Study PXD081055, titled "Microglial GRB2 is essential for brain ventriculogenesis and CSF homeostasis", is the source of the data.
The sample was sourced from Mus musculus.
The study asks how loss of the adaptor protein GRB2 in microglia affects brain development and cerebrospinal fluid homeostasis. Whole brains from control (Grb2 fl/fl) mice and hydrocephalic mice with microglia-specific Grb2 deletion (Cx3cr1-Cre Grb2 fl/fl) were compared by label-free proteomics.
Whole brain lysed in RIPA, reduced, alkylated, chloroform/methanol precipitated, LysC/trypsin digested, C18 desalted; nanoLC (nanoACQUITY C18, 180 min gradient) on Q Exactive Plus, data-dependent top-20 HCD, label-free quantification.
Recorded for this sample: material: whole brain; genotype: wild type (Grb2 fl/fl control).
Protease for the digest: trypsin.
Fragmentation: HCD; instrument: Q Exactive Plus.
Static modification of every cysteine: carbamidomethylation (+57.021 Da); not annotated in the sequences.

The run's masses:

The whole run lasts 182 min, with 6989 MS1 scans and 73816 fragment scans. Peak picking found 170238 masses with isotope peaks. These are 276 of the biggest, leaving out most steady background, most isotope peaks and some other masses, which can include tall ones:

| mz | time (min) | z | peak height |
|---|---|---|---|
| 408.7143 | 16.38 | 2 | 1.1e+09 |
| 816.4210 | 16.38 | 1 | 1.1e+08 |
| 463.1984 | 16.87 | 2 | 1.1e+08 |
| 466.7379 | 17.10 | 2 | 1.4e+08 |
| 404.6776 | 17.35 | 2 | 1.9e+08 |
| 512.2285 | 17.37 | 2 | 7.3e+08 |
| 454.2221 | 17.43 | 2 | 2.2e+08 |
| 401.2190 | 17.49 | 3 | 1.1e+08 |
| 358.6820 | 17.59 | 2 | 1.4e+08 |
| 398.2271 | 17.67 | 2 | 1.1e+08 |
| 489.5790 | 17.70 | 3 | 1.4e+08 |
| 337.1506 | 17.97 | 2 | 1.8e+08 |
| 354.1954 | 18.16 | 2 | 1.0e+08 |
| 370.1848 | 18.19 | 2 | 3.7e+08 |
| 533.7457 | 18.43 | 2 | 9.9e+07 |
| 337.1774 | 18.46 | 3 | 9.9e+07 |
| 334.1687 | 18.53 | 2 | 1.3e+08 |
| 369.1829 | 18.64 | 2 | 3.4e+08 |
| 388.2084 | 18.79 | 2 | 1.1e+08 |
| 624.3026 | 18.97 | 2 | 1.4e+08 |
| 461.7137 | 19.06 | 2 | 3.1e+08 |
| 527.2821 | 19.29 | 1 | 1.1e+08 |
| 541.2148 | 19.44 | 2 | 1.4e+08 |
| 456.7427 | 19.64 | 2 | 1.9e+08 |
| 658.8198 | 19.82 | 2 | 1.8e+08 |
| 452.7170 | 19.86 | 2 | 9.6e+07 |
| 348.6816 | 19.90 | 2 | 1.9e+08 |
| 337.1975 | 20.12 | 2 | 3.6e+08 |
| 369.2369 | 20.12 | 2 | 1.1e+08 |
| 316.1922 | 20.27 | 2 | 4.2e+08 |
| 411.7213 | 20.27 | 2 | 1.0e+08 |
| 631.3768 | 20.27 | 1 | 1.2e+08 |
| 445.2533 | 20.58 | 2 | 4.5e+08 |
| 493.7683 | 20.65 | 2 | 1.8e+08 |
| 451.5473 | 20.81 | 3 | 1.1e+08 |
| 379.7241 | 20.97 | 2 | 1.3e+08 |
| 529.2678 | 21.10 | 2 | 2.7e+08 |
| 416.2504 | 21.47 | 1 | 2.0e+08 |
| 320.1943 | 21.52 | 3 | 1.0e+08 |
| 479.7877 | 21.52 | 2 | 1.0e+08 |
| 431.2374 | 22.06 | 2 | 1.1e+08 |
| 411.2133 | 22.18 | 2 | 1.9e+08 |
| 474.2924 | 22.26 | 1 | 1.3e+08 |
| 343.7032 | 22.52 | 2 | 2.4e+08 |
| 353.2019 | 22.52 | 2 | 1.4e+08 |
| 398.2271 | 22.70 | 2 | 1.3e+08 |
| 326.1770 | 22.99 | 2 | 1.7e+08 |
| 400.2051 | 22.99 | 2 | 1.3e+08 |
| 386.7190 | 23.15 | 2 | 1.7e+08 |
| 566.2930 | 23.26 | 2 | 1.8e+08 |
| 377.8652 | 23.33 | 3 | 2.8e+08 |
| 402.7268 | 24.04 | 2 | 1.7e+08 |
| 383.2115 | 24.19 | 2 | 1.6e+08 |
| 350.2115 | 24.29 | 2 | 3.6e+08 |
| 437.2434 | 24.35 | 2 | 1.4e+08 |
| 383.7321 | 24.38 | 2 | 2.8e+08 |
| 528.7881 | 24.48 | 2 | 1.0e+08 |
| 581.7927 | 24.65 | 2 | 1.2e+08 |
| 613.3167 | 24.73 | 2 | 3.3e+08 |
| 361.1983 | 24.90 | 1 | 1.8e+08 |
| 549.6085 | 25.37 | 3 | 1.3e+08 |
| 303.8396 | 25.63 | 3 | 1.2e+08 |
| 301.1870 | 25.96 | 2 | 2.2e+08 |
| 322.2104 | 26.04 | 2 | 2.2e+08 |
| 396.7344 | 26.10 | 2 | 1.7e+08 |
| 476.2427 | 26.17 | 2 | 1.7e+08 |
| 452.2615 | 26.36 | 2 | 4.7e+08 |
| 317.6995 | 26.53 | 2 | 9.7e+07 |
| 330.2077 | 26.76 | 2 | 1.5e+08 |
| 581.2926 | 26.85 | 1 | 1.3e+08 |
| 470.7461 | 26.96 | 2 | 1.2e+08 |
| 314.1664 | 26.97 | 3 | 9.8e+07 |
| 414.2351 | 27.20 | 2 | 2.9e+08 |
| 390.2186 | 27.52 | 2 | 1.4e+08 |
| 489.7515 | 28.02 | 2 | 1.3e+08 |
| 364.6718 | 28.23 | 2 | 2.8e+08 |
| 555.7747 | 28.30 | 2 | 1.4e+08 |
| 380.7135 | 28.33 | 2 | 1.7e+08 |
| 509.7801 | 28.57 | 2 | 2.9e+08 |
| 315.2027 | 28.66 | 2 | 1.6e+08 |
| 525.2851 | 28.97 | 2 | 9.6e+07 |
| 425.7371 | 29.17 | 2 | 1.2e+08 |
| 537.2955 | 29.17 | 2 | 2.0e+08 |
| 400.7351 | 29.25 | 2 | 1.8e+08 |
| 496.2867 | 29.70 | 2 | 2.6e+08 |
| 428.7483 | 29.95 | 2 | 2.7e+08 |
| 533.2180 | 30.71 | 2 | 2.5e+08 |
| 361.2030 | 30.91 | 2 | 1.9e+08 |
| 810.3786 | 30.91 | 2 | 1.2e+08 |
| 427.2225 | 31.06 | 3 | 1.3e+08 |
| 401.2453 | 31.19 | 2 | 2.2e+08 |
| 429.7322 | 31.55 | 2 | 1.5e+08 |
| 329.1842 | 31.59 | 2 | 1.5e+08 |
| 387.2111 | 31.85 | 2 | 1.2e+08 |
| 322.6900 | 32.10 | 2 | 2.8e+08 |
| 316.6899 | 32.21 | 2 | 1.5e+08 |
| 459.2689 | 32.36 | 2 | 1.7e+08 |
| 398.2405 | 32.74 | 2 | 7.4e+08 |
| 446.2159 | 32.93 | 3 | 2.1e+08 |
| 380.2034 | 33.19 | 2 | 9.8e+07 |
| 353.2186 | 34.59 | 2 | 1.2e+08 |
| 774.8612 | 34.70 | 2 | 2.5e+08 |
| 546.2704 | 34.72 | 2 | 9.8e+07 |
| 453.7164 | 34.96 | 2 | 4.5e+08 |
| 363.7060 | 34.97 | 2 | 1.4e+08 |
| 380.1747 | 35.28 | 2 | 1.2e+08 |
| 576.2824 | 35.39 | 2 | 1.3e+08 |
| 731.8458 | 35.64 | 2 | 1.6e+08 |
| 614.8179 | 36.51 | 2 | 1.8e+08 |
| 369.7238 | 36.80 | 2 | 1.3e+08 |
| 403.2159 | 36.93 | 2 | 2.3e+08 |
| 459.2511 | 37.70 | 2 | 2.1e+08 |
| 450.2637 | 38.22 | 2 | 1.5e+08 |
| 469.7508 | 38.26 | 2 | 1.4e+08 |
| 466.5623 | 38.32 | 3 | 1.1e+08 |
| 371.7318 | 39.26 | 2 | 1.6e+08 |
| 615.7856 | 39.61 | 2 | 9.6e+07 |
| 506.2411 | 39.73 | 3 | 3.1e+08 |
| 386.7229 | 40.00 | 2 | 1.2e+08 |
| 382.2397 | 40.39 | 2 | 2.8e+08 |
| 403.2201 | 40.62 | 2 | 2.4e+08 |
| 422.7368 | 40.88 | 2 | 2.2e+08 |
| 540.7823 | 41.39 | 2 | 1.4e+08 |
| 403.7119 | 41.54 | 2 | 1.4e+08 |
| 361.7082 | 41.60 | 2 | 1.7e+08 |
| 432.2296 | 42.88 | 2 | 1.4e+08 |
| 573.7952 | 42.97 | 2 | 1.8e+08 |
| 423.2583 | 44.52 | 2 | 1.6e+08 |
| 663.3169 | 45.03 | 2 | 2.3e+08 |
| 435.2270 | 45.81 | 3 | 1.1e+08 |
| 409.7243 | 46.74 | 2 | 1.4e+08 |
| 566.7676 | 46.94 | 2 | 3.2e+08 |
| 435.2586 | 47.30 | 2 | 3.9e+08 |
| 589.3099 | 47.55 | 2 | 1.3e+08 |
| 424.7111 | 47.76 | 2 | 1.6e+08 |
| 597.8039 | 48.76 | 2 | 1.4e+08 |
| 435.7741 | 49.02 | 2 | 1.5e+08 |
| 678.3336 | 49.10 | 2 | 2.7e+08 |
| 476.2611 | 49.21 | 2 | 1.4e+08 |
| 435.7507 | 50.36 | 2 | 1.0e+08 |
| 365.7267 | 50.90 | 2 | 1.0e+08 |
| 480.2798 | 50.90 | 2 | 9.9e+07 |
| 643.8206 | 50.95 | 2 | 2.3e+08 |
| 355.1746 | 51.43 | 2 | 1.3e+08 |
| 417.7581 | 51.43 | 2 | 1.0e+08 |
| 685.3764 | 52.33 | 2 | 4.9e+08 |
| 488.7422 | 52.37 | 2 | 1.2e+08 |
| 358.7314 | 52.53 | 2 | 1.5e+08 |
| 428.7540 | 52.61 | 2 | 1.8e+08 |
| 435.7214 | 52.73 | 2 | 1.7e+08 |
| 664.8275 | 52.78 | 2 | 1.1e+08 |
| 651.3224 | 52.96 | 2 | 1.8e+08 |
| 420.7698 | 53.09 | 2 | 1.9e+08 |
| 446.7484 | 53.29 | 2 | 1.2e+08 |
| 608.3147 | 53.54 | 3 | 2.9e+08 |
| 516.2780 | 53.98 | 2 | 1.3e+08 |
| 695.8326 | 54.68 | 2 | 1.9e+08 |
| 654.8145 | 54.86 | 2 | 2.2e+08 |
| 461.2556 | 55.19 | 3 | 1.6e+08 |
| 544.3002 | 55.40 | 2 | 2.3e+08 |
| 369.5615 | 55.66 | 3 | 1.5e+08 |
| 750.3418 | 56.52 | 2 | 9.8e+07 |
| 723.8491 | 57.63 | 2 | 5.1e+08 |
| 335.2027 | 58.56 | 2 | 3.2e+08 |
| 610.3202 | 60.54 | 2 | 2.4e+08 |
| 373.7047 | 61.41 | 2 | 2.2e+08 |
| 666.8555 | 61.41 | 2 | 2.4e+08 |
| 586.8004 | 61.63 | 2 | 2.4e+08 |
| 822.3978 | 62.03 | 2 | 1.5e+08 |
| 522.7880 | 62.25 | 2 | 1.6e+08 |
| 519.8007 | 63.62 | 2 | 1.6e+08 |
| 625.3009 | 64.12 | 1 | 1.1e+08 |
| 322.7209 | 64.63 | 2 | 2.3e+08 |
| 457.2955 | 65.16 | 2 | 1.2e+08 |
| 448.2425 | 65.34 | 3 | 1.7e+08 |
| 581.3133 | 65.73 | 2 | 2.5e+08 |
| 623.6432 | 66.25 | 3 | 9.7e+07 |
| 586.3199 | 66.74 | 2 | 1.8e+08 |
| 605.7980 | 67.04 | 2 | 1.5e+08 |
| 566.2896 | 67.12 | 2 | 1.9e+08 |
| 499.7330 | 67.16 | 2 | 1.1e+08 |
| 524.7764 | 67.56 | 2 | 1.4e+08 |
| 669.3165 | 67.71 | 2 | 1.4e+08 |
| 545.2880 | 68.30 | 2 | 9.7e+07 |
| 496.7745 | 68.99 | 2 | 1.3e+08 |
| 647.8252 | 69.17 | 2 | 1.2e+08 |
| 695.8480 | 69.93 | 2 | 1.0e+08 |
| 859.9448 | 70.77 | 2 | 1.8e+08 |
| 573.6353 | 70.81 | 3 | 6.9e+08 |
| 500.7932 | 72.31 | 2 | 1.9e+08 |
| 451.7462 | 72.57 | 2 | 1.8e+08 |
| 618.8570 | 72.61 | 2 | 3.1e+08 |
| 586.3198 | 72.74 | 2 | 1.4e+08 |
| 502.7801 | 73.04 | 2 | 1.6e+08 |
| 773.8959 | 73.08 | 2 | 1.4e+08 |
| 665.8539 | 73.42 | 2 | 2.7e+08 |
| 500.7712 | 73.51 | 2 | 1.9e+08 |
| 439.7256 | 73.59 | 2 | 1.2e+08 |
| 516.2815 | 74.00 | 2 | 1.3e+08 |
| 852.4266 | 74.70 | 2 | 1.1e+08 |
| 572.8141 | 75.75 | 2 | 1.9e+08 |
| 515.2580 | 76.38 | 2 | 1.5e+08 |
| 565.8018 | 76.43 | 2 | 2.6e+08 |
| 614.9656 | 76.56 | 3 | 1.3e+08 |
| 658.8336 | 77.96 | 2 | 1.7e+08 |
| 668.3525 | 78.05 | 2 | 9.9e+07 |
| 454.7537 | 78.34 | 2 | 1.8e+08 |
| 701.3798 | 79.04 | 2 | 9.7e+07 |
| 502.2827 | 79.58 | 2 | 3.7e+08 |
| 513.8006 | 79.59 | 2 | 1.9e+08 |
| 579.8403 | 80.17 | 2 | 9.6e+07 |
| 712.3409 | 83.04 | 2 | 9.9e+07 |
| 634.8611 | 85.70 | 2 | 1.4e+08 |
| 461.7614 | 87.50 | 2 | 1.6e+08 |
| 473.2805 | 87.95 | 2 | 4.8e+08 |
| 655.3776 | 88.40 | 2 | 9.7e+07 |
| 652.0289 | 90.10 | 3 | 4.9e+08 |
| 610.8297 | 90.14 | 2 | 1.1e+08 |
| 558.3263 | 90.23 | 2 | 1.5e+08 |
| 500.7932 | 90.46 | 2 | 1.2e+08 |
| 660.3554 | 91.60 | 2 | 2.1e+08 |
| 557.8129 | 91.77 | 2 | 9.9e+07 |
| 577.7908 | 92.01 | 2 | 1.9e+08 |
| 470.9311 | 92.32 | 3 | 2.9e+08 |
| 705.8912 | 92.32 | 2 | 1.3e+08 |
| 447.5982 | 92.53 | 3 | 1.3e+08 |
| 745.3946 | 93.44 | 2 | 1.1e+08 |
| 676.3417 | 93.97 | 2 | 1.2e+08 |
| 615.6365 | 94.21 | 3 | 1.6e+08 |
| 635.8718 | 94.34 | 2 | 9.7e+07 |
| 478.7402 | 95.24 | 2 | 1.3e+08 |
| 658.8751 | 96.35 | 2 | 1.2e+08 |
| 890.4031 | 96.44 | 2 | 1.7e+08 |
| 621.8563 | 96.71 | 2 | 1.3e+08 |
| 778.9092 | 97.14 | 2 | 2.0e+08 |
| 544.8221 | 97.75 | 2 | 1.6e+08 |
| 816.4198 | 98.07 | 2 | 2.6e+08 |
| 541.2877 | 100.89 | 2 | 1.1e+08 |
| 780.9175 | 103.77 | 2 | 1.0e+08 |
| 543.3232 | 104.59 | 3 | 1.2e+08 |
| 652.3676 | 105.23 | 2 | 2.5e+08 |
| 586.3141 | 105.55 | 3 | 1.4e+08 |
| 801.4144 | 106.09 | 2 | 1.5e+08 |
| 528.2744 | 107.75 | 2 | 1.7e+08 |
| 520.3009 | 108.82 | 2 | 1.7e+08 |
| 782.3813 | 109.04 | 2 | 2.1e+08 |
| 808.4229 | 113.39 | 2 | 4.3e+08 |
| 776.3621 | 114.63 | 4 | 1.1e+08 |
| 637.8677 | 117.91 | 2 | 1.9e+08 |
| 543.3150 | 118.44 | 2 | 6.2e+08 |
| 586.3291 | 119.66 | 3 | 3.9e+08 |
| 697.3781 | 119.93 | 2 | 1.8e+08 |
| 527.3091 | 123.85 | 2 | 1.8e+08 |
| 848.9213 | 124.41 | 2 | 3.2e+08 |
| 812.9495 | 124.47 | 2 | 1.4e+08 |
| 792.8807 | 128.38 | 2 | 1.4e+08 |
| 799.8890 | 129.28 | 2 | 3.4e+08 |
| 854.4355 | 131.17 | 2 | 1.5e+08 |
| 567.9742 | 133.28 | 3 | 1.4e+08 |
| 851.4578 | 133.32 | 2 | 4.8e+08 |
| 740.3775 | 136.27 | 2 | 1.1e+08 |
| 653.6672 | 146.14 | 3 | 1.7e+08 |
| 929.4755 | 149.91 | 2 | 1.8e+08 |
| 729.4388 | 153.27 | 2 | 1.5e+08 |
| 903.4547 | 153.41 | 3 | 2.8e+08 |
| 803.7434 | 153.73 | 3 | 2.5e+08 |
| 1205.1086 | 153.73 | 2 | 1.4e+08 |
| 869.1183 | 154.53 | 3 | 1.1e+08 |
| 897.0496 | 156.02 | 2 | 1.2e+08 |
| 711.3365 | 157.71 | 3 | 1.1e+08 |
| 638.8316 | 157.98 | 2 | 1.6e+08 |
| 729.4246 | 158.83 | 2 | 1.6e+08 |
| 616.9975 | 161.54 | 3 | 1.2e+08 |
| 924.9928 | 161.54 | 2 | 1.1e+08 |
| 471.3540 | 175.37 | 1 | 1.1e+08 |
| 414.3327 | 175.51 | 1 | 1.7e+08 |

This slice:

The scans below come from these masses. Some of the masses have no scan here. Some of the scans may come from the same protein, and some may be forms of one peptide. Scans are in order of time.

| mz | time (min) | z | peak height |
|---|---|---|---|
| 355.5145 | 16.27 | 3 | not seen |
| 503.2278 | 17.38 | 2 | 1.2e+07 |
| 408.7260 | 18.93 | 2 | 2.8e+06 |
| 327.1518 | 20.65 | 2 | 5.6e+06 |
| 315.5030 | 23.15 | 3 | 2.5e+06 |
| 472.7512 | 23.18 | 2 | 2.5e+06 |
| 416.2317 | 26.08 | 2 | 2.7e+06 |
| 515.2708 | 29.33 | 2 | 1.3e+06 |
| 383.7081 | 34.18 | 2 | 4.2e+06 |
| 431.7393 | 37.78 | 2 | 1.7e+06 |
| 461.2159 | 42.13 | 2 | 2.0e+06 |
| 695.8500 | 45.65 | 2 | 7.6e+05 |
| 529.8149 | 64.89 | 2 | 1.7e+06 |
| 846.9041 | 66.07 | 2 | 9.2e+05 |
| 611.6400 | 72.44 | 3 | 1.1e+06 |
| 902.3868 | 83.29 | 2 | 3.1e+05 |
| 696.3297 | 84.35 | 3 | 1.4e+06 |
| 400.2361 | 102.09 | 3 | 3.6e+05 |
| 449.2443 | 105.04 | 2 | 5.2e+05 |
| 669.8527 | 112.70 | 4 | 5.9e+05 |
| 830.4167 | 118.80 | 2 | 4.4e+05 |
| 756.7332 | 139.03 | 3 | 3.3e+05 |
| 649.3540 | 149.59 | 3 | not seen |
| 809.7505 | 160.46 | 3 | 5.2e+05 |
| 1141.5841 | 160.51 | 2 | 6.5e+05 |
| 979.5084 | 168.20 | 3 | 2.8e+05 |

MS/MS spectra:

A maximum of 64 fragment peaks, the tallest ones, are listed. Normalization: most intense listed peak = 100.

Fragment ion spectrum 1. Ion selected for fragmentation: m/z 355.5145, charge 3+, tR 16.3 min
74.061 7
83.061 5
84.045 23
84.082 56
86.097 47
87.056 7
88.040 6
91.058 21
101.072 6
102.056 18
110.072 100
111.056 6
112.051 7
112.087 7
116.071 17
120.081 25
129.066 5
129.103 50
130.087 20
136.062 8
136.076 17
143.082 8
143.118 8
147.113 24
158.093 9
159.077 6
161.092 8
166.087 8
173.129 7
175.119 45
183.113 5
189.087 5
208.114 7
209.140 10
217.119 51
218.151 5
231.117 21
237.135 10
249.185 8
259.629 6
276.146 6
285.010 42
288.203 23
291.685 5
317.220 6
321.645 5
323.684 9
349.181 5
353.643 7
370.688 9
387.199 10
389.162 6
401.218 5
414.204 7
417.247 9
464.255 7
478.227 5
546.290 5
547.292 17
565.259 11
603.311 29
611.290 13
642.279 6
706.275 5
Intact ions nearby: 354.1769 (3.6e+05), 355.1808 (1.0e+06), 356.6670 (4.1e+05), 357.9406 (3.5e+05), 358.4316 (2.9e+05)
Candidate: HVSHGEELR isolated at M+1 (prob. 0.99)
Peak identities: H immonium at 110.072 | L/I immonium at 86.097 | y1 at 175.119 | y5 at 603.311 | E-H2O immonium at 84.045 | y2 at 288.203 | b4^2 at 231.117 | E immonium at 102.056 | y4 13C at 547.292 | b2 at 237.135 | a2 at 209.140 | y6^2 at 370.688 | y3 at 417.247 | y1-NH3 at 158.093 | R-NH3 immonium at 112.087 | y7^2 at 414.204 | b5^2 at 259.629 | y4 at 546.290 | parent-H2O^3 at 349.181

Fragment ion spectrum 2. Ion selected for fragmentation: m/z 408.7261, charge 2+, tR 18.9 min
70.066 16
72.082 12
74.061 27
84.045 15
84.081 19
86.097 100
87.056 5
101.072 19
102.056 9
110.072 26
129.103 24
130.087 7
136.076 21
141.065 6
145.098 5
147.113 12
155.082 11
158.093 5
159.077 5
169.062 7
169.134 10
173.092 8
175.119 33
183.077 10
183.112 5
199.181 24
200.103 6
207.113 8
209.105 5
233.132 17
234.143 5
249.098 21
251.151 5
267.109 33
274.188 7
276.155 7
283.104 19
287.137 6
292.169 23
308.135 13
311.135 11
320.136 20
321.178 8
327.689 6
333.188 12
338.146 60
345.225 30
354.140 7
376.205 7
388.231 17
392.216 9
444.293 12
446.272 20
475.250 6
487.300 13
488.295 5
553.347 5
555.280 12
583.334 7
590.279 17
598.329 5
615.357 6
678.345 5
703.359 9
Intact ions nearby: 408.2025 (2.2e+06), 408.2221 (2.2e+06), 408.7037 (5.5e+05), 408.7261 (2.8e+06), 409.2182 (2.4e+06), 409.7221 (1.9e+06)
Candidate: IIDAQEK (prob. 0.99)
Peak identities: L/I immonium at 86.097 | y1-H2O at 129.103 | a2 at 199.181 | Q immonium at 101.072 | K-NH3 immonium at 84.081 | y5 at 590.279 | E-H2O immonium at 84.045 | y1 at 147.113 | y6 at 703.359 | E immonium at 102.056 | y2 at 276.155 | y1-NH3 at 130.087 | y4 at 475.250

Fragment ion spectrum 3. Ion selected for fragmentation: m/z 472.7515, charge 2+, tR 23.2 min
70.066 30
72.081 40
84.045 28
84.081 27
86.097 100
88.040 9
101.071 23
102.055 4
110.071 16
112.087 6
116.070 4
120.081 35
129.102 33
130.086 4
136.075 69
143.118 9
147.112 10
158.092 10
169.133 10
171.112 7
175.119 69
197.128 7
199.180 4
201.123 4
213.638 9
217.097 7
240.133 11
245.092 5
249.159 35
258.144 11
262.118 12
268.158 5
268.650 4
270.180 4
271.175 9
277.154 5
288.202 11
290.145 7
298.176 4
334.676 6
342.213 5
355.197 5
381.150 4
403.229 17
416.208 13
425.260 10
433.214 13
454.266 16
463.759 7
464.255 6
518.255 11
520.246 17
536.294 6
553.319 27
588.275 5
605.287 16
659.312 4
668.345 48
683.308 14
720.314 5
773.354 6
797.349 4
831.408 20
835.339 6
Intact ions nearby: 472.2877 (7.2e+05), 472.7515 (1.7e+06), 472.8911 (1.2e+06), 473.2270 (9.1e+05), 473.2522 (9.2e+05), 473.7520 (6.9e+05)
Candidate: LYDQHIR (prob. 0.99)
Peak identities: L/I immonium at 86.097 | y1 at 175.119 | Y immonium at 136.075 | y5 at 668.345 | a2 at 249.159 | Q-NH3 immonium at 84.045 | y4 at 553.319 | Q immonium at 101.071 | y6 at 831.408 | H immonium at 110.071 | y6^2 at 416.208 | y2 at 288.202 | y1-NH3 at 158.092 | y3 at 425.260 | D immonium at 88.040 | y2-NH3 at 271.175 | y4-NH3 at 536.294 | R-NH3 immonium at 112.087 | y5^2 at 334.676 | b2 at 277.154 | internal DQH at 381.150 | y4-NH3^2 at 268.650
Probably mixed in: FNYSGSGGR [z=2] - b2 at 262.118 | y5 at 433.214 | y6 at 520.246 | y7 at 683.308 | y8 at 797.349

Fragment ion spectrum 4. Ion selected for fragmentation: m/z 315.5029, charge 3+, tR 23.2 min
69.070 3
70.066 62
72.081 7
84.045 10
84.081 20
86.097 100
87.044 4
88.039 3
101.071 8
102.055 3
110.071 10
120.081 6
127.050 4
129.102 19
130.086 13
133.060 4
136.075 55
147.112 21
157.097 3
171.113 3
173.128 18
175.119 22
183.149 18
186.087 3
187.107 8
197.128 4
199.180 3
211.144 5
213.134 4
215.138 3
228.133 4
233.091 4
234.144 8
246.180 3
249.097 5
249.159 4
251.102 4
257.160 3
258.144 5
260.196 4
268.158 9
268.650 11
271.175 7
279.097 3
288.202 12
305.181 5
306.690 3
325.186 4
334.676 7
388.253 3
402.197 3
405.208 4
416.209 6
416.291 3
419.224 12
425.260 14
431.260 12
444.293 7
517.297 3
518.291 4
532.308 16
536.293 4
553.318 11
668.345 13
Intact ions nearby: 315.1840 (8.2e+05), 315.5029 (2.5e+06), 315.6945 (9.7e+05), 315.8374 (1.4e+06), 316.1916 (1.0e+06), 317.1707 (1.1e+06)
The same neutral mass as scan 3, at another charge and at about the same time. Recurring here: scan 3's y1, y2, y3, y4, y5, y5^2 and y6^2.
Candidate: LYDQHIR (prob. 0.99)
Peak identities: L/I immonium at 86.097 | Y immonium at 136.075 | y1 at 175.119 | y3 at 425.260 | y5 at 668.345 | y2 at 288.202 | y4 at 553.318 | y4-NH3^2 at 268.650 | H immonium at 110.071 | Q-NH3 immonium at 84.045 | Q immonium at 101.071 | y2-NH3 at 271.175 | y5^2 at 334.676 | y6^2 at 416.209 | internal YD-CO at 251.102 | y4-NH3 at 536.293 | a2 at 249.159 | y3^2 at 213.134 | internal YD at 279.097 | D immonium at 88.039

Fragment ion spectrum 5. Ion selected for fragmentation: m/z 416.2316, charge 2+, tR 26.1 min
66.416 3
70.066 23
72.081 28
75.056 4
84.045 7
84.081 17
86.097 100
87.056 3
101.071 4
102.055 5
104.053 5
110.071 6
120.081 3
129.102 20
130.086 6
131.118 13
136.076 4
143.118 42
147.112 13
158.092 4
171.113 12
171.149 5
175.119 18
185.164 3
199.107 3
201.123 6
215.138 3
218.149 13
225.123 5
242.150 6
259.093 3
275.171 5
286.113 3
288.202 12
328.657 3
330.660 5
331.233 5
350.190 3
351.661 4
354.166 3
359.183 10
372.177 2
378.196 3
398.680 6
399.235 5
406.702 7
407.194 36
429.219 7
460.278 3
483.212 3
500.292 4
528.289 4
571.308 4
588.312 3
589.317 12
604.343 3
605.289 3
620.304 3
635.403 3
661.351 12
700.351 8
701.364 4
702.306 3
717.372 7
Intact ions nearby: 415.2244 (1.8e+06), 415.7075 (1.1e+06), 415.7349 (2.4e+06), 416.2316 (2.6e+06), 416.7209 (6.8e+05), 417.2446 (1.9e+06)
Candidate: KNEEALK (prob. 0.85); else KNEELAK (prob. 0.05)
These differ by one swap of neighbours.
Peak identities, assuming the first: L/I immonium at 86.097 | y1-H2O at 129.102 | K-NH3 immonium at 84.081 | y1 at 147.112 | y5 at 589.317 | E-H2O immonium at 84.045 | y1-NH3 at 130.086 | y3 at 331.233 | E immonium at 102.055 | y5-H2O at 571.308 | N immonium at 87.056 | y4 at 460.278 | b4-H2O at 483.212

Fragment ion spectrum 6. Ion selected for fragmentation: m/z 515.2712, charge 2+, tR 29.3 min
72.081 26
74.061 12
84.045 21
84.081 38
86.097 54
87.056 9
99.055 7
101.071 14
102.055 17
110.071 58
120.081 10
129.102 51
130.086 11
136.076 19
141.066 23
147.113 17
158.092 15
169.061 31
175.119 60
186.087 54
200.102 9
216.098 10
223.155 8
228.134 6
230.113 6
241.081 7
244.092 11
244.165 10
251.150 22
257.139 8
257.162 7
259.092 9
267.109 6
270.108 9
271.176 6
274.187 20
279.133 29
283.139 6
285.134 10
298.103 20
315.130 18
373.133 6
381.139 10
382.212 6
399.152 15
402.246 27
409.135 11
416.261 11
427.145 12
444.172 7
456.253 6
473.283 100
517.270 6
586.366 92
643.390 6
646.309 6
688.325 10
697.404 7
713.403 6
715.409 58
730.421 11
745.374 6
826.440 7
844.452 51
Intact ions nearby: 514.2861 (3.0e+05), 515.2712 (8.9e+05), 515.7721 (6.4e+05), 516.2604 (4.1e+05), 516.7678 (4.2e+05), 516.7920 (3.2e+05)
Candidate: ANEEIAQVR (prob. 0.99)
Peak identities: y4 at 473.283 | y5 at 586.366 | y1 at 175.119 | y6 at 715.409 | L/I immonium at 86.097 | b2 at 186.087 | y7 at 844.452 | b2-NH3 at 169.061 | y3 at 402.246 | V immonium at 72.081 | E-H2O immonium at 84.045 | y2 at 274.187 | b3-NH3 at 298.103 | b3 at 315.130 | E immonium at 102.055 | a2 at 158.092 | Q immonium at 101.071 | b4-NH3 at 427.145 | internal NE at 244.092 | internal NE-CO at 216.098 | internal EE at 259.092 | N immonium at 87.056 | internal AQ at 200.102 | internal EE-H2O at 241.081 | b4 at 444.172 | y7-H2O at 826.440 | y2-NH3 at 257.162 | y6-H2O at 697.404 | internal NEE at 373.133 | y4-NH3 at 456.253 | internal QV at 228.134

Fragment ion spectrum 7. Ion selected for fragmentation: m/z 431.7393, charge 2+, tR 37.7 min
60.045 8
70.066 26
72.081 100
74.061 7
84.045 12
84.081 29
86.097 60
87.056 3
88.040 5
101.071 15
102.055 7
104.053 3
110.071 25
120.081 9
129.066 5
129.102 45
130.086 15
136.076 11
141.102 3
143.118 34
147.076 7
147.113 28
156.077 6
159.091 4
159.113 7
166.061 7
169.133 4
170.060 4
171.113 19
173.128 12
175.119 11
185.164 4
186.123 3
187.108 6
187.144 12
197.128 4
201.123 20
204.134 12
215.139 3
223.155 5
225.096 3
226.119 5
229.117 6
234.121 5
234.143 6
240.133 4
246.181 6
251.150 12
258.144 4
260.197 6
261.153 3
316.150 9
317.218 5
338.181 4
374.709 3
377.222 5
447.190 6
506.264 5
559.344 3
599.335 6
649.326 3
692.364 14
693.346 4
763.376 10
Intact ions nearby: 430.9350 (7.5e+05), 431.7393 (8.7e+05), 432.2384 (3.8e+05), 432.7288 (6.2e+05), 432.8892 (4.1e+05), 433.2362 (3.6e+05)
Candidate: VASVEMVK (prob. 0.99)
Peak identities: V immonium at 72.081 | y1-H2O at 129.102 | a2 at 143.118 | K-NH3 immonium at 84.081 | y1 at 147.113 | b2 at 171.113 | y1-NH3 at 130.086 | y6 at 692.364 | E-H2O immonium at 84.045 | internal SVE at 316.150 | S immonium at 60.045 | E immonium at 102.055 | internal SVEM at 447.190 | y2 at 246.181 | y4 at 506.264 | y3 at 377.222 | b3-H2O at 240.133 | b3 at 258.144 | M immonium at 104.053

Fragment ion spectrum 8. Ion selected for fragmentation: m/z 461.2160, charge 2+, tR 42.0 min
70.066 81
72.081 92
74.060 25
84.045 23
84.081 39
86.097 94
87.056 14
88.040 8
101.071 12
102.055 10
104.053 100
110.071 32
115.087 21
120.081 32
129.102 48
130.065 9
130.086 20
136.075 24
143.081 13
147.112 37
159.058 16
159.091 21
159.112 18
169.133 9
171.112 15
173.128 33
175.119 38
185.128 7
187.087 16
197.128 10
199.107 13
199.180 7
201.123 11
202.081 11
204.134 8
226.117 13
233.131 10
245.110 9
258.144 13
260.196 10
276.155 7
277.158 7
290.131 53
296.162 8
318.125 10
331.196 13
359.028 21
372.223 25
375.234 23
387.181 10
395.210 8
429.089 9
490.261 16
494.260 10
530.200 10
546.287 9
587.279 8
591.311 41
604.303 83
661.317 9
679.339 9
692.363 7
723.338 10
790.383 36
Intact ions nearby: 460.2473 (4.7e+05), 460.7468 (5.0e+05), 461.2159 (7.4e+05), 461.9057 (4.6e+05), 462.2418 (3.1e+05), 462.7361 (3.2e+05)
Candidate: MWNDTVR (prob. 0.99)
Peak identities: M immonium at 104.053 | V immonium at 72.081 | y5 at 604.303 | a2 at 290.131 | y1 at 175.119 | y6 at 790.383 | T immonium at 74.060 | y3 at 375.234 | W immonium at 159.091 | y4 at 490.261 | N immonium at 87.056 | b2 at 318.125 | y6-NH3^2 at 387.181 | y5-NH3 at 587.279 | D immonium at 88.040

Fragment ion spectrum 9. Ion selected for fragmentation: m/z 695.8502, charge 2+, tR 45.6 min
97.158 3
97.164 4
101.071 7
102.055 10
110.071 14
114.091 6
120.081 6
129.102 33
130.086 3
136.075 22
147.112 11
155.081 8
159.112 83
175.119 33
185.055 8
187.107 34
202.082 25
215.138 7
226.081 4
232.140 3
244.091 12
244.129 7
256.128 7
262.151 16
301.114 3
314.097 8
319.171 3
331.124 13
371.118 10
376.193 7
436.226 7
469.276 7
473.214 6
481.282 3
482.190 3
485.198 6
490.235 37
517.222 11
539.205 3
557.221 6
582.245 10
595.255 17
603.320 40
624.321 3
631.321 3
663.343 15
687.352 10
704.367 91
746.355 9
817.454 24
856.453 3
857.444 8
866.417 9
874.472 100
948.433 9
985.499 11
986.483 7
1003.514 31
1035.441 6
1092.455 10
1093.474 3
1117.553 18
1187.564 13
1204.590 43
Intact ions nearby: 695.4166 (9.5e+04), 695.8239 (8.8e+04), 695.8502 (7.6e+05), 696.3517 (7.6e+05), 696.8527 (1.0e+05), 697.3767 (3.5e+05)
Candidate: SVSNEGLTLNNSR (prob. 0.99)
Peak identities: y8 at 874.472 | y6 at 704.367 | a2 at 159.112 | y11 at 1204.590 | y5 at 603.320 | y4 at 490.235 | b2 at 187.107 | y1 at 175.119 | y9 at 1003.514 | internal SN at 202.082 | y7 at 817.454 | y10 at 1117.553 | y2 at 262.151 | internal SNE at 331.124 | y11-NH3 at 1187.564 | internal NE at 244.091 | b5 at 517.222 | y9-H2O at 985.499 | E immonium at 102.055 | y8-NH3 at 857.444 | y3 at 376.193 | internal LT at 215.138 | b3-H2O at 256.128 | y9-NH3 at 986.483 | y4-NH3 at 473.214 | b6-NH3 at 557.221 | internal NE-H2O at 226.081 | internal NEG at 301.114

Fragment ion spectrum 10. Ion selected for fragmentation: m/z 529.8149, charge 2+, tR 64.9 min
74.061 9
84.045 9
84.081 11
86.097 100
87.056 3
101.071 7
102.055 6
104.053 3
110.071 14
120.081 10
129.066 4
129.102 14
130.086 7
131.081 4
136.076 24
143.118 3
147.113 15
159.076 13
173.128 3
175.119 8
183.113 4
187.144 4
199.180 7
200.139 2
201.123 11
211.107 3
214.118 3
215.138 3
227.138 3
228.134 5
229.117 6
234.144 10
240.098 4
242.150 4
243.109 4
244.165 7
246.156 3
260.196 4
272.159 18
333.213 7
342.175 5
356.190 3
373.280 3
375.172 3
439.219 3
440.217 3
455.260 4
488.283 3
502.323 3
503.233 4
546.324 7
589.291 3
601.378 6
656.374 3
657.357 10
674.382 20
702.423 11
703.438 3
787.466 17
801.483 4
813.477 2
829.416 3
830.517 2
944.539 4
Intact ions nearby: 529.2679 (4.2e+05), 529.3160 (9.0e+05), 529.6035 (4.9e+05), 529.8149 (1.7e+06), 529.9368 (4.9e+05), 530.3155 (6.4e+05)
Candidate: TGLIQNVVSK (prob. 0.99)
Peak identities: L/I immonium at 86.097 | y6 at 674.382 | b3 at 272.159 | y7 at 787.466 | y1 at 147.113 | y1-H2O at 129.102 | b2 at 159.076 | K-NH3 immonium at 84.081 | y2 at 234.144 | y6-NH3 at 657.357 | Q-NH3 immonium at 84.045 | a1 at 74.061 | y5 at 546.324 | y1-NH3 at 130.086 | a3 at 244.165 | Q immonium at 101.071 | y3 at 333.213 | internal QNV at 342.175 | internal IQNV at 455.260 | internal QN at 243.109 | a2 at 131.081 | internal IQ at 242.150 | N immonium at 87.056 | y6-H2O at 656.374 | internal NV at 214.118
Probably mixed in: INQTVEILK [z=2] - b2 at 228.134 | y2 at 260.196 | b3 at 356.190 | y3 at 373.280 | y4 at 502.323 | y8 at 944.539

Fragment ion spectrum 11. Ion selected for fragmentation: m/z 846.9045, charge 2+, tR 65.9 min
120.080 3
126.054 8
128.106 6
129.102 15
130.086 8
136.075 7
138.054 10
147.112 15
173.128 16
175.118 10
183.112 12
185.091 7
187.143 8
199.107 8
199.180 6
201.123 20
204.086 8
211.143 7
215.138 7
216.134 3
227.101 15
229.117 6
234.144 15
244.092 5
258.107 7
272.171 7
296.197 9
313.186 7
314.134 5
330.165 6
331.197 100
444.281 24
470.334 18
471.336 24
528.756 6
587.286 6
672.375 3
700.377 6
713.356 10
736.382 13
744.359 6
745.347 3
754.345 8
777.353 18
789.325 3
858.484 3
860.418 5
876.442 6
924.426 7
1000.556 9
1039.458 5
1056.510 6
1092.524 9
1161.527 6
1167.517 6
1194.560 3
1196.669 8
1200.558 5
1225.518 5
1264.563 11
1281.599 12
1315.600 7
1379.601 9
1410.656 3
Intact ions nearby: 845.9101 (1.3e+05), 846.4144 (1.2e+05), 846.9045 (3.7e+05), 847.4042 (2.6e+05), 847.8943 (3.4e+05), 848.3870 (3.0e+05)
Candidate: VTLDGDSEEM[+15.9949]GVIPSK (prob. 0.99)
Peak identities: y3 at 331.197 | y4 at 444.281 | b2 at 201.123 | a2 at 173.128 | y1 at 147.112 | y1-H2O at 129.102 | y2 at 234.144 | b2-H2O at 183.112 | y12 at 1264.563 | b3-H2O at 296.197 | y10 at 1092.524 | y13 at 1379.601 | y1-NH3 at 130.086 | internal TL-CO at 187.143 | internal TL at 215.138 | y13-CH4SO at 1315.600 | internal IP at 211.143 | y3-H2O at 313.186 | internal PS at 185.091 | internal TLD at 330.165 | y8 at 876.442 | internal LD at 229.117 | y2-H2O at 216.134

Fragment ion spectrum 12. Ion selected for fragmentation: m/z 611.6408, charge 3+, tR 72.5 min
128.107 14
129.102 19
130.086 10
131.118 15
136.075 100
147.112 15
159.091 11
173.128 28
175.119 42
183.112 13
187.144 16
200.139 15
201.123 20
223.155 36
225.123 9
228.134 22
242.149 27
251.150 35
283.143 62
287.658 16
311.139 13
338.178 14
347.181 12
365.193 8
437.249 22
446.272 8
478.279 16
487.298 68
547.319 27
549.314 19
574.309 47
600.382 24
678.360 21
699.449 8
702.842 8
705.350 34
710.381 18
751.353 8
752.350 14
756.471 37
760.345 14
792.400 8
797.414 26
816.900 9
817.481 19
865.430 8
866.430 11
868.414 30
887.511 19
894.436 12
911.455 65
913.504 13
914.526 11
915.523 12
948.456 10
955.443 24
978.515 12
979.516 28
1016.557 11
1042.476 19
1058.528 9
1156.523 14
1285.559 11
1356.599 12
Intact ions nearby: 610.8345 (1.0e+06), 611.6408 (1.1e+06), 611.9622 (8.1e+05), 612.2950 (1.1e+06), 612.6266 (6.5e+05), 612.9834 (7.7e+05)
Candidate: VTLDGDSEEMGVIPSKR (prob. 0.99)
Peak identities: y4 at 487.298 | y1 at 175.119 | y7 at 756.471 | a2 at 173.128 | y5 at 600.382 | b2 at 201.123 | y8 at 887.511 | b2-H2O at 183.112 | y9 at 1016.557 | y15^2 at 816.900 | y13^2 at 702.842 | y6 at 699.449 | y14-H2O^2 at 751.353
Probably mixed in: HLNLAENSSYMHVYR [z=3] - b2 at 251.150 | b3 at 365.193 | y3 at 437.249 | b4 at 478.279 | b5 at 549.314 | y4 at 574.309 | b6 at 678.360 | y5 at 705.350 | b7 at 792.400 | y6 at 868.414 | y7 at 955.443 | y8 at 1042.476 | y9 at 1156.523 | y10 at 1285.559 | y11 at 1356.599

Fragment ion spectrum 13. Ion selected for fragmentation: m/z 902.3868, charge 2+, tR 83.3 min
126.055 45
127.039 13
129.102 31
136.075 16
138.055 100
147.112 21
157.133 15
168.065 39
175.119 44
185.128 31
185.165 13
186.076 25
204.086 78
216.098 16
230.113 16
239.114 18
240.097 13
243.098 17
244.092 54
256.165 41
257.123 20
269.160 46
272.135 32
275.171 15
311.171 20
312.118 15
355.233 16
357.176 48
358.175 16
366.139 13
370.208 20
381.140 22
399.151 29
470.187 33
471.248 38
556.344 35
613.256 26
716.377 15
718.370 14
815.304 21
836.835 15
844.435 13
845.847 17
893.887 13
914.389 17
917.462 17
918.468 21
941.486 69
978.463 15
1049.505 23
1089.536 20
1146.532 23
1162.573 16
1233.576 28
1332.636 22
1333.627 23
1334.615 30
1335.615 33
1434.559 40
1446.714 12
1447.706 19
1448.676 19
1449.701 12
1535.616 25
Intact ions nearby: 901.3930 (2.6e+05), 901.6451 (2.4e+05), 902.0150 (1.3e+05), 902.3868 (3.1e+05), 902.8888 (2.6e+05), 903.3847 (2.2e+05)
Candidate: RDPEDSDVFEEDTHL (prob. 0.99)
Peak identities: y2 at 269.160 | b12 at 1434.559 | b2 at 272.135 | b7-H2O^2 at 399.151 | b5 at 613.256 | b13 at 1535.616 | b7 at 815.304 | y3 at 370.208 | b8 at 914.389 | b14^2 at 836.835
Probably mixed in: AIAVLTSGGDAQGMNAAVR [z=2] - y1 at 175.119 | b2 at 185.128 | b3 at 256.165 | b4 at 355.233 | y9 at 917.462 | y12 at 1146.532 | y14 at 1334.615

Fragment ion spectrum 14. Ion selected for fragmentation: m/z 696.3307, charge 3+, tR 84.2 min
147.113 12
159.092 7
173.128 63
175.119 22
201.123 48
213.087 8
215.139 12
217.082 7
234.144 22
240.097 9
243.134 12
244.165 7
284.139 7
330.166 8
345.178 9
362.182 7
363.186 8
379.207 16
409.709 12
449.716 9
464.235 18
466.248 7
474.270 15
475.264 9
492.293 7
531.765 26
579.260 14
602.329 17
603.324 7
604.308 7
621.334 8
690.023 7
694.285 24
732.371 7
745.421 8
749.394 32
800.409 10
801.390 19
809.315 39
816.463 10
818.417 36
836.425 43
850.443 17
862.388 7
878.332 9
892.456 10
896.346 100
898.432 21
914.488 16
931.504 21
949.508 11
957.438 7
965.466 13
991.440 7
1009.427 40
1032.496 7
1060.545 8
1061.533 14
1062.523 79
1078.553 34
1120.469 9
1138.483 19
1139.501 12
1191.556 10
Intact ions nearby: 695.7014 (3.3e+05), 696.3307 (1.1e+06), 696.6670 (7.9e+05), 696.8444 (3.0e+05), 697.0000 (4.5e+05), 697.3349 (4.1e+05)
Candidate: QLHIEGASLELSDDDTESK (prob. 0.99)
Peak identities: y8 at 896.346 | internal SL-CO at 173.128 | internal SL at 201.123 | b8 at 836.425 | y9 at 1009.427 | y7 at 809.315 | b8-H2O at 818.417 | b10 at 1078.553 | b7 at 749.394 | y6 at 694.285 | y2 at 234.144 | b9-H2O at 931.504 | y10 at 1138.483 | y4 at 464.235 | b3 at 379.207 | y5 at 579.260 | b10-NH3 at 1061.533 | internal IE at 243.134 | y1 at 147.113 | b8-H2O^2 at 409.709 | internal IE-CO at 215.139 | b9 at 949.508 | y8-H2O at 878.332 | y3-H2O at 345.178 | y10-H2O at 1120.469 | b10-H2O at 1060.545 | b5 at 621.334 | internal SLE at 330.166 | y3 at 363.186 | internal DT at 217.082 | b3-NH3 at 362.182 | b9-H2O^2 at 466.248 | b5-NH3 at 604.308 | b5-H2O at 603.324 | b4 at 492.293 | b7-NH3 at 732.371

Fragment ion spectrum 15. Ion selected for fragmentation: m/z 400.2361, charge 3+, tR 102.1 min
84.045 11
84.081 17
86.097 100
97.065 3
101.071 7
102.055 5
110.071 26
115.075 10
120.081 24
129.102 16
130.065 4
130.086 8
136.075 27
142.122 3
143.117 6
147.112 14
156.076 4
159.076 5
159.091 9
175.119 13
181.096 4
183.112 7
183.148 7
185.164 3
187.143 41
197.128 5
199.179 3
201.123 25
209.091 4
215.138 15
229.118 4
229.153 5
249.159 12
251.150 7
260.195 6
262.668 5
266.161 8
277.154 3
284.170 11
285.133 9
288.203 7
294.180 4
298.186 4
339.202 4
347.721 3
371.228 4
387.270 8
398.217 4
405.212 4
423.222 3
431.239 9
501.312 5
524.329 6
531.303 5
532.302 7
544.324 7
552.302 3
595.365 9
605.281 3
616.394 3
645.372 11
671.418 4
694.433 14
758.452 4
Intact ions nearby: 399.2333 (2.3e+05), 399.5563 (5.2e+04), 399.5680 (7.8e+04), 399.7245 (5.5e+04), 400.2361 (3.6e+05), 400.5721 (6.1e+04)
Candidate: DLYIVAHVIR (prob. 0.99)
Peak identities: L/I immonium at 86.097 | Y immonium at 136.075 | H immonium at 110.071 | a2 at 201.123 | y6 at 694.433 | y1 at 175.119 | y5 at 595.365 | y3 at 387.270 | y2 at 288.203 | y4 at 524.329 | y4^2 at 262.668 | y5^2 at 298.186 | b2 at 229.118 | y6^2 at 347.721

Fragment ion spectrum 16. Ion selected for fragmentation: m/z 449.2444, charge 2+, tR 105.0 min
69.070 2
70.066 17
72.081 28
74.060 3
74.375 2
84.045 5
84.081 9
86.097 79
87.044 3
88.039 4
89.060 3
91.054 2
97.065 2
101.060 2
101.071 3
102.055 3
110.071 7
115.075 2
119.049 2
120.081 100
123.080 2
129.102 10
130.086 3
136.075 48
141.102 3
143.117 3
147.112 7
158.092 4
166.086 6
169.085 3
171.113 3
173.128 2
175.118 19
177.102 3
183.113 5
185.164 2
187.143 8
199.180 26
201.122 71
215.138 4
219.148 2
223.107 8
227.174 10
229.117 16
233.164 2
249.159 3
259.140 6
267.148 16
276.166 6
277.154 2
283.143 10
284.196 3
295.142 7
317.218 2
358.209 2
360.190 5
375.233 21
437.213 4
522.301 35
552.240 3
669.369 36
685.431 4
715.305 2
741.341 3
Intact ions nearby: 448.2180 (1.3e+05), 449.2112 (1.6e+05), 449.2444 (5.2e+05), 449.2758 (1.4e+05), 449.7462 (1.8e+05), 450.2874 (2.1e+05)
Candidate: DLFFVTR (prob. 0.99)
Peak identities: F immonium at 120.081 | L/I immonium at 86.097 | a2 at 201.122 | y5 at 669.369 | y4 at 522.301 | V immonium at 72.081 | y3 at 375.233 | y1 at 175.118 | internal FF-CO at 267.148 | b2 at 229.117 | internal FF at 295.142 | y2-NH3 at 259.140 | y2 at 276.166 | a1 at 88.039 | y1-NH3 at 158.092 | T immonium at 74.060 | y3-NH3 at 358.209

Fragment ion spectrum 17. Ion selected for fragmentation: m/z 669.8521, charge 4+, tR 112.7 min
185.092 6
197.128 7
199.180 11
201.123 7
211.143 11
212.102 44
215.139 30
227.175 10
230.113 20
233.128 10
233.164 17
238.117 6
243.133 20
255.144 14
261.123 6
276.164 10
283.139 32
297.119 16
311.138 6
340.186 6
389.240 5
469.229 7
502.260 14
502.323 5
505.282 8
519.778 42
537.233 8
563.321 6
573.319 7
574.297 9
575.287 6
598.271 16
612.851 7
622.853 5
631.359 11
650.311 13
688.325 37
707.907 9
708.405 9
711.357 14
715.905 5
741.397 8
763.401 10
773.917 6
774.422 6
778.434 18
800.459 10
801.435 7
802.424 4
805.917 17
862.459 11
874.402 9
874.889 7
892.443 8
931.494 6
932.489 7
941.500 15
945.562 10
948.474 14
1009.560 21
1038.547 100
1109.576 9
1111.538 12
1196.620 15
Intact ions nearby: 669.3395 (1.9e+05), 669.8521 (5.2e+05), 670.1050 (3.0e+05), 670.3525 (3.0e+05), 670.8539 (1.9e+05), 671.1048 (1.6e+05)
Candidate: LEPLEEEIIEENTKPHIM[+15.9949]LVQR (prob. 0.90)
Peak identities: a2 at 215.139 | y8 at 1009.560 | b2 at 243.133 | y13^2 at 805.917 | b6 at 711.357 | y14^2 at 862.459 | y8-CH4SO at 945.562 | y8^2 at 505.282 | y12^2 at 741.397 | b3 at 340.186 | y13-CH4SO^2 13C at 774.422 | y13-CH4SO^2 at 773.917

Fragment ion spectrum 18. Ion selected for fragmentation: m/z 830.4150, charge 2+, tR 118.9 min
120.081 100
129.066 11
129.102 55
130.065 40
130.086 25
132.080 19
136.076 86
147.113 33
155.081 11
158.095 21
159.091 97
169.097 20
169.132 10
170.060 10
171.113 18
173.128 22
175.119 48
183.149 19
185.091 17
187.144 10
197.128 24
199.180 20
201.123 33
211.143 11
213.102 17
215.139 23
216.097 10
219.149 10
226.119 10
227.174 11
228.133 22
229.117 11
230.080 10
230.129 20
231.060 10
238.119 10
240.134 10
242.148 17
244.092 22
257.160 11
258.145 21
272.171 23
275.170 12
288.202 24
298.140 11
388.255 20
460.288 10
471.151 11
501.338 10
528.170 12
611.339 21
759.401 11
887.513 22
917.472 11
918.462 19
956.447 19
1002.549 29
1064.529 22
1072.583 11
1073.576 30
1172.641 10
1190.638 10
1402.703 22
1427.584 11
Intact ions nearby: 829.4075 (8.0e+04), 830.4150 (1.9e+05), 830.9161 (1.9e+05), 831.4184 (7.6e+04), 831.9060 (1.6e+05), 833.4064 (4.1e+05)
Candidate: WADDGLDTGDLLLQK (prob. 0.99)
Peak identities: W immonium at 159.091 | y1-H2O at 129.102 | y1 at 147.113 | y9 at 1002.549 | y1-NH3 at 130.086 | y13 at 1402.703 | y8 at 887.513 | y2-NH3 at 258.145 | y3 at 388.255 | a2 at 230.129 | y2 at 275.170 | y2-H2O at 257.160 | y4 at 501.338 | y11 at 1172.641

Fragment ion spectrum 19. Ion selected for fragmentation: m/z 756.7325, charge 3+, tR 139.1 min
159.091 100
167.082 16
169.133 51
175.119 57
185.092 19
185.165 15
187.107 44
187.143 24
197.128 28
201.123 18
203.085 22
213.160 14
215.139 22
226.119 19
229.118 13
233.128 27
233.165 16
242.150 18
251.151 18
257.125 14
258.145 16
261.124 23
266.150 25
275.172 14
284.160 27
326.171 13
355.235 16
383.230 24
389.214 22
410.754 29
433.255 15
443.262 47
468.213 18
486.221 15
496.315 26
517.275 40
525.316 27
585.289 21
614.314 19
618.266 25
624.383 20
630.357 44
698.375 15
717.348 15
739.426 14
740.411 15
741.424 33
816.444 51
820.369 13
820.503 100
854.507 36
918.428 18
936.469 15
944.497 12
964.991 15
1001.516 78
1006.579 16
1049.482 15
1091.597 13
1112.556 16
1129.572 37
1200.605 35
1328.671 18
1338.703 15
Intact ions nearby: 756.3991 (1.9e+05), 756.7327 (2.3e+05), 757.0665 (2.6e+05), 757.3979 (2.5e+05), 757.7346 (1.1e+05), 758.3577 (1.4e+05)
Candidate: SDPSVVLLQQAQGQWLQVDR isolated at M+1 (prob. 0.99)
Peak identities: W immonium at 159.091 | y8 at 1001.516 | y1 at 175.119 | y6 at 816.444 | y5 at 630.357 | y4 at 517.275 | y9 at 1129.572 | y10 at 1200.605 | internal PSV at 284.160 | internal PSVVL at 496.315 | internal PSV-H2O at 266.150 | internal PSVV at 383.230 | y3 at 389.214 | b6 at 585.289 | b5-H2O at 468.213 | y11 at 1328.671 | y9-NH3 at 1112.556 | internal LLQ at 355.235 | b7 at 698.375 | b5 at 486.221 | internal AQG at 257.125 | y7 at 944.497

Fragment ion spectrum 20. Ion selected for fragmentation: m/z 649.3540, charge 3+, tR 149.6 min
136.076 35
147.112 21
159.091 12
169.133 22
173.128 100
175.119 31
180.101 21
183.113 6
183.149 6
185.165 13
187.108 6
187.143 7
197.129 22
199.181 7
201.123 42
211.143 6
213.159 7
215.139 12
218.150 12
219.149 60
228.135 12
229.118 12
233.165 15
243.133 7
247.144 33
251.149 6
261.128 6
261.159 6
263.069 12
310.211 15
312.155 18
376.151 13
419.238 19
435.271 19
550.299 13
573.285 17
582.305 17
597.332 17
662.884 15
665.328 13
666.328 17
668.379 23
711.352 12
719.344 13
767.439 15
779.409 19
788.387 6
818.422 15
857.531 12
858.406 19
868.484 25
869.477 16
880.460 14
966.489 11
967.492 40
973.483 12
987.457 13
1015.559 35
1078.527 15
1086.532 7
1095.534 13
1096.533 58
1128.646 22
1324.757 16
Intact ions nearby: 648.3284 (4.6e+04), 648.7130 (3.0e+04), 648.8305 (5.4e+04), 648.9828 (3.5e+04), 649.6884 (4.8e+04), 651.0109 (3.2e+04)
Candidate: VFLM[+15.9949]DPVIFTVAHLEAK (prob. 0.99)
Peak identities: a2 at 219.149 | y2-NH3 at 201.123 | y9 at 1015.559 | b2 at 247.144 | y8 at 868.484 | y6 at 668.379 | y10 at 1128.646 | y1 at 147.112 | internal DPV at 312.155 | y5 at 597.332 | y12 at 1324.757 | internal PVI at 310.211 | y7 at 767.439 | y12^2 at 662.884 | b7 at 818.422 | b6 at 719.344 | internal LM[+15.9949]D at 376.151 | y2 at 218.150

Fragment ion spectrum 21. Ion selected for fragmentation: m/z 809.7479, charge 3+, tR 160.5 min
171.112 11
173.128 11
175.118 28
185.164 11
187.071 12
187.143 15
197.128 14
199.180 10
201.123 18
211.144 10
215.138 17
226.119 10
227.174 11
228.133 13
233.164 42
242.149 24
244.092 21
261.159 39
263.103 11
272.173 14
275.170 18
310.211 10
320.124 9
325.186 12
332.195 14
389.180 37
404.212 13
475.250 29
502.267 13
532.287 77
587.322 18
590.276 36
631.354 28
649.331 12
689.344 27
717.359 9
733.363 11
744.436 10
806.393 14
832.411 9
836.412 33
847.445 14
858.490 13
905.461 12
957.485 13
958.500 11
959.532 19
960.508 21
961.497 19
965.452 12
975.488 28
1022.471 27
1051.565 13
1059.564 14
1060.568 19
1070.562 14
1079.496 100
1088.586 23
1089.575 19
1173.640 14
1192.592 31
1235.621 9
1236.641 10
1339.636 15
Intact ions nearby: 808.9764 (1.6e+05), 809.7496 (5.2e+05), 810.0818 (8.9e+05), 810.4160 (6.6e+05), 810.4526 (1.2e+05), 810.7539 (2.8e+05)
Candidate: LTLQMPYQLFIGGEFVDAEGAK (prob. 0.99)
Peak identities: y11 at 1079.496 | internal LF-CO at 233.164 | internal LF at 261.159 | internal PYQ at 389.180 | y6 at 590.276 | y8 at 836.412 | y12 at 1192.592 | y5 at 475.250 | b8 at 975.488 | y7 at 689.344 | y10 at 1022.471 | internal LQ at 242.149 | b9 at 1088.586 | internal GGE at 244.092 | b5 at 587.322 | y2-NH3 at 201.123 | y3 at 275.170 | b2 at 215.138 | a2 at 187.143 | y13 at 1339.636 | b2-H2O at 197.128 | b7 at 847.445 | b9-H2O at 1070.562 | internal IGG at 228.133 | internal PYQL at 502.267 | y4 at 404.212 | b8-H2O at 957.485 | internal PYQLF at 649.331 | y9 at 965.452 | internal GE at 187.071 | internal IG at 171.112 | b3-H2O at 310.211

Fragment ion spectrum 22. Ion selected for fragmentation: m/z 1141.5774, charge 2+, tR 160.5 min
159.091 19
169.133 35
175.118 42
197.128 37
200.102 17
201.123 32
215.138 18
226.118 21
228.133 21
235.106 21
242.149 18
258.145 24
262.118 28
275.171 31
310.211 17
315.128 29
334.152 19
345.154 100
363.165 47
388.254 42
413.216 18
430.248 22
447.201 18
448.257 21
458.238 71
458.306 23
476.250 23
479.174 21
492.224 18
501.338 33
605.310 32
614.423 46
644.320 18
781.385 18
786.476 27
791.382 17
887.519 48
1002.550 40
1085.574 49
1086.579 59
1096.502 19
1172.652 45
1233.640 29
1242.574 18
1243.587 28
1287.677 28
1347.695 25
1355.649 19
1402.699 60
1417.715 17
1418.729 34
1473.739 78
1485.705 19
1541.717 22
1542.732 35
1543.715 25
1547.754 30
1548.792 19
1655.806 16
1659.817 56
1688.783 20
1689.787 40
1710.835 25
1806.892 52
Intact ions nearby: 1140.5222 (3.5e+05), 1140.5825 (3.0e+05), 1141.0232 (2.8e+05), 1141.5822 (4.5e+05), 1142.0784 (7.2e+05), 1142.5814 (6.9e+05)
Relative to scan 18, this peptide measures about 622.32 Da heavier. Shared peaks include that scan's y2, y3, y4, y8, y9, y11 and y13.
Candidate: GGFTIFWADDGLDTGDLLLQK (prob. 0.90)
Peak identities: b4-H2O at 345.154 | y14 at 1473.739 | b5-H2O at 458.238 | y13 at 1402.699 | y15 at 1659.817 | y16 at 1806.892 | y8 at 887.519 | b4 at 363.165 | y5 at 614.423 | y11 at 1172.652 | y3 at 388.254 | y9 at 1002.550 | internal TI-H2O at 197.128 | y4 at 501.338 | b6-H2O at 605.310 | y2 at 275.171 | b3 at 262.118 | y12 at 1287.677 | y7 at 786.476 | y2-NH3 at 258.145 | b5 at 476.250 | a5 at 448.257 | W immonium at 159.091 | internal FW at 334.152 | internal TI at 215.138 | internal LQ at 242.149 | b7-H2O at 791.382

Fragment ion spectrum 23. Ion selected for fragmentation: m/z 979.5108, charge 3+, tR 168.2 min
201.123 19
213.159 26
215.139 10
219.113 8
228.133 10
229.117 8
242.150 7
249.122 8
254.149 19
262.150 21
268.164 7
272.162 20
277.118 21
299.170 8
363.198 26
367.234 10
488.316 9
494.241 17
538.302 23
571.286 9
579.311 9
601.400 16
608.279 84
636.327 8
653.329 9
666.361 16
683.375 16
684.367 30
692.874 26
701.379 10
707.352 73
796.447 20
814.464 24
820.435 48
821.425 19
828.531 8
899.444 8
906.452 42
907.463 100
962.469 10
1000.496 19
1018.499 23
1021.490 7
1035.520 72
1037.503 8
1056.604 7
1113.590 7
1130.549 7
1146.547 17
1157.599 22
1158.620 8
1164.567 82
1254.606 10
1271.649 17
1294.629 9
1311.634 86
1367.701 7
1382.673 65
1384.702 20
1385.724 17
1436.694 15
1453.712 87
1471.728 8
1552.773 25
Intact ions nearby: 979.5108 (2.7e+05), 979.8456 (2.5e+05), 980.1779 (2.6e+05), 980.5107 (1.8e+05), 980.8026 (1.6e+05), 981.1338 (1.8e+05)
Candidate: VATLTSQLSANANLVAAFEQSLVNMTSR (prob. 0.99)
Peak identities: y8 at 907.463 | y13 at 1453.712 | y11 at 1311.634 | y5 at 608.279 | y10 at 1164.567 | y6 at 707.352 | y9 at 1035.520 | y12 at 1382.673 | y7 at 820.435 | internal LV at 213.159 | y3 at 363.198 | y14 at 1552.773 | b8 at 814.464 | y19^2 at 1018.499 | b12 at 1157.599 | y2 at 262.150 | internal FE at 277.118 | b3 at 272.162 | b8-H2O at 796.447 | b3-H2O at 254.149 | internal LS at 201.123 | y10-H2O at 1146.547 | y4 at 494.241 | b13 at 1271.649 | b7-H2O at 683.375 | y13-NH3 at 1436.694 | b7 at 701.379 | b4-H2O at 367.234 | internal NL at 228.133 | internal TL at 215.139 | y11-NH3 at 1294.629 | internal FE-CO at 249.122 | internal ANL at 299.170 | internal AF at 219.113 | internal QL at 242.150 | b14-NH3 at 1367.701

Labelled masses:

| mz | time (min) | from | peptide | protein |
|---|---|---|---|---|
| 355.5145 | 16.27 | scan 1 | HVSHGEELR isolated at M+1 | Podxl2 |
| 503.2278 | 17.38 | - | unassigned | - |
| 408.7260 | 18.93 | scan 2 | IIDAQEK | Dab2ip |
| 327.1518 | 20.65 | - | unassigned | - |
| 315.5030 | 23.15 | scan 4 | LYDQHIR | Trim2 |
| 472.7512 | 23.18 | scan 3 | LYDQHIR | Trim2 |
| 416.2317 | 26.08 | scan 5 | KNEEALK | Tacc1 |
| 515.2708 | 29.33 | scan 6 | ANEEIAQVR | Tacc1 |
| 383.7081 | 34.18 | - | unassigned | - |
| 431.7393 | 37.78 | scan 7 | VASVEMVK | Asns |
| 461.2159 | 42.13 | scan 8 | MWNDTVR | Adgrl1 (or a close relative) |
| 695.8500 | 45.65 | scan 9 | SVSNEGLTLNNSR | Camsap2 |
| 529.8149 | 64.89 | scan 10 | TGLIQNVVSK | Slc22a23 |
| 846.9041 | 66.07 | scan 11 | VTLDGDSEEM[+15.9949]GVIPSK | Dlg2 |
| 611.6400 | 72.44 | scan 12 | VTLDGDSEEMGVIPSKR | Dlg2 |
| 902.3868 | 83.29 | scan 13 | RDPEDSDVFEEDTHL | Podxl2 |
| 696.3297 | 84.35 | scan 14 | QLHIEGASLELSDDDTESK | Myh10 |
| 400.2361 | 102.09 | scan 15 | DLYIVAHVIR | Dock3 |
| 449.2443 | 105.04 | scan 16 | DLFFVTR | Dab2ip |
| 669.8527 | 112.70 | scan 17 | LEPLEEEIIEENTKPHIM[+15.9949]LVQR | Necab1 |
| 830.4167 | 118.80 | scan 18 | WADDGLDTGDLLLQK | Aldh1l1 |
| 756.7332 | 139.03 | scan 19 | SDPSVVLLQQAQGQWLQVDR isolated at M+1 | Cpne7 |
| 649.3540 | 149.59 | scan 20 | VFLM[+15.9949]DPVIFTVAHLEAK | Adgrl1 |
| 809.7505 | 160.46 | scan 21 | LTLQMPYQLFIGGEFVDAEGAK | Aldh1l1 |
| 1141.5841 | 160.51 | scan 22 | GGFTIFWADDGLDTGDLLLQK | Aldh1l1 |
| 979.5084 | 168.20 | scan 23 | VATLTSQLSANANLVAAFEQSLVNMTSR | Nav1 |

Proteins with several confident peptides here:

- Scans 1 and 13: 2 peptides of Podocalyxin-like protein 2 (Podxl2, Q8CAE9). These scans cover residues 533-541 and 589-603 of its 603 residues.
- Scans 2 and 16: 2 peptides of Disabled homolog 2-interacting protein (Dab2ip, Q3UHC7). These scans cover residues 709-715 and 1130-1136 of its 1189 residues.
- Scans 5 and 6: 2 peptides of Transforming acidic coiled-coil-containing protein 1 (Tacc1, Q6Y685). These scans cover residues 676-682 and 713-721 of its 774 residues.
- Scans 8 and 20: 2 peptides of Adhesion G protein-coupled receptor L1 (Adgrl1, Q80TR1). These scans cover residues 773-789 and 1146-1152 of its 1466 residues. 1 of the peptides could also come from a close relative.
- Scans 11 and 12: 2 peptides of Disks large homolog 2 (Dlg2, Q91XM9). These scans cover residues 584-600 of its 852 residues.
- Scans 18, 21 and 22: 3 peptides of Cytosolic 10-formyltetrahydrofolate dehydrogenase (Aldh1l1, Q8R0Y6). These scans cover residues 130-150 and 416-437 of its 902 residues.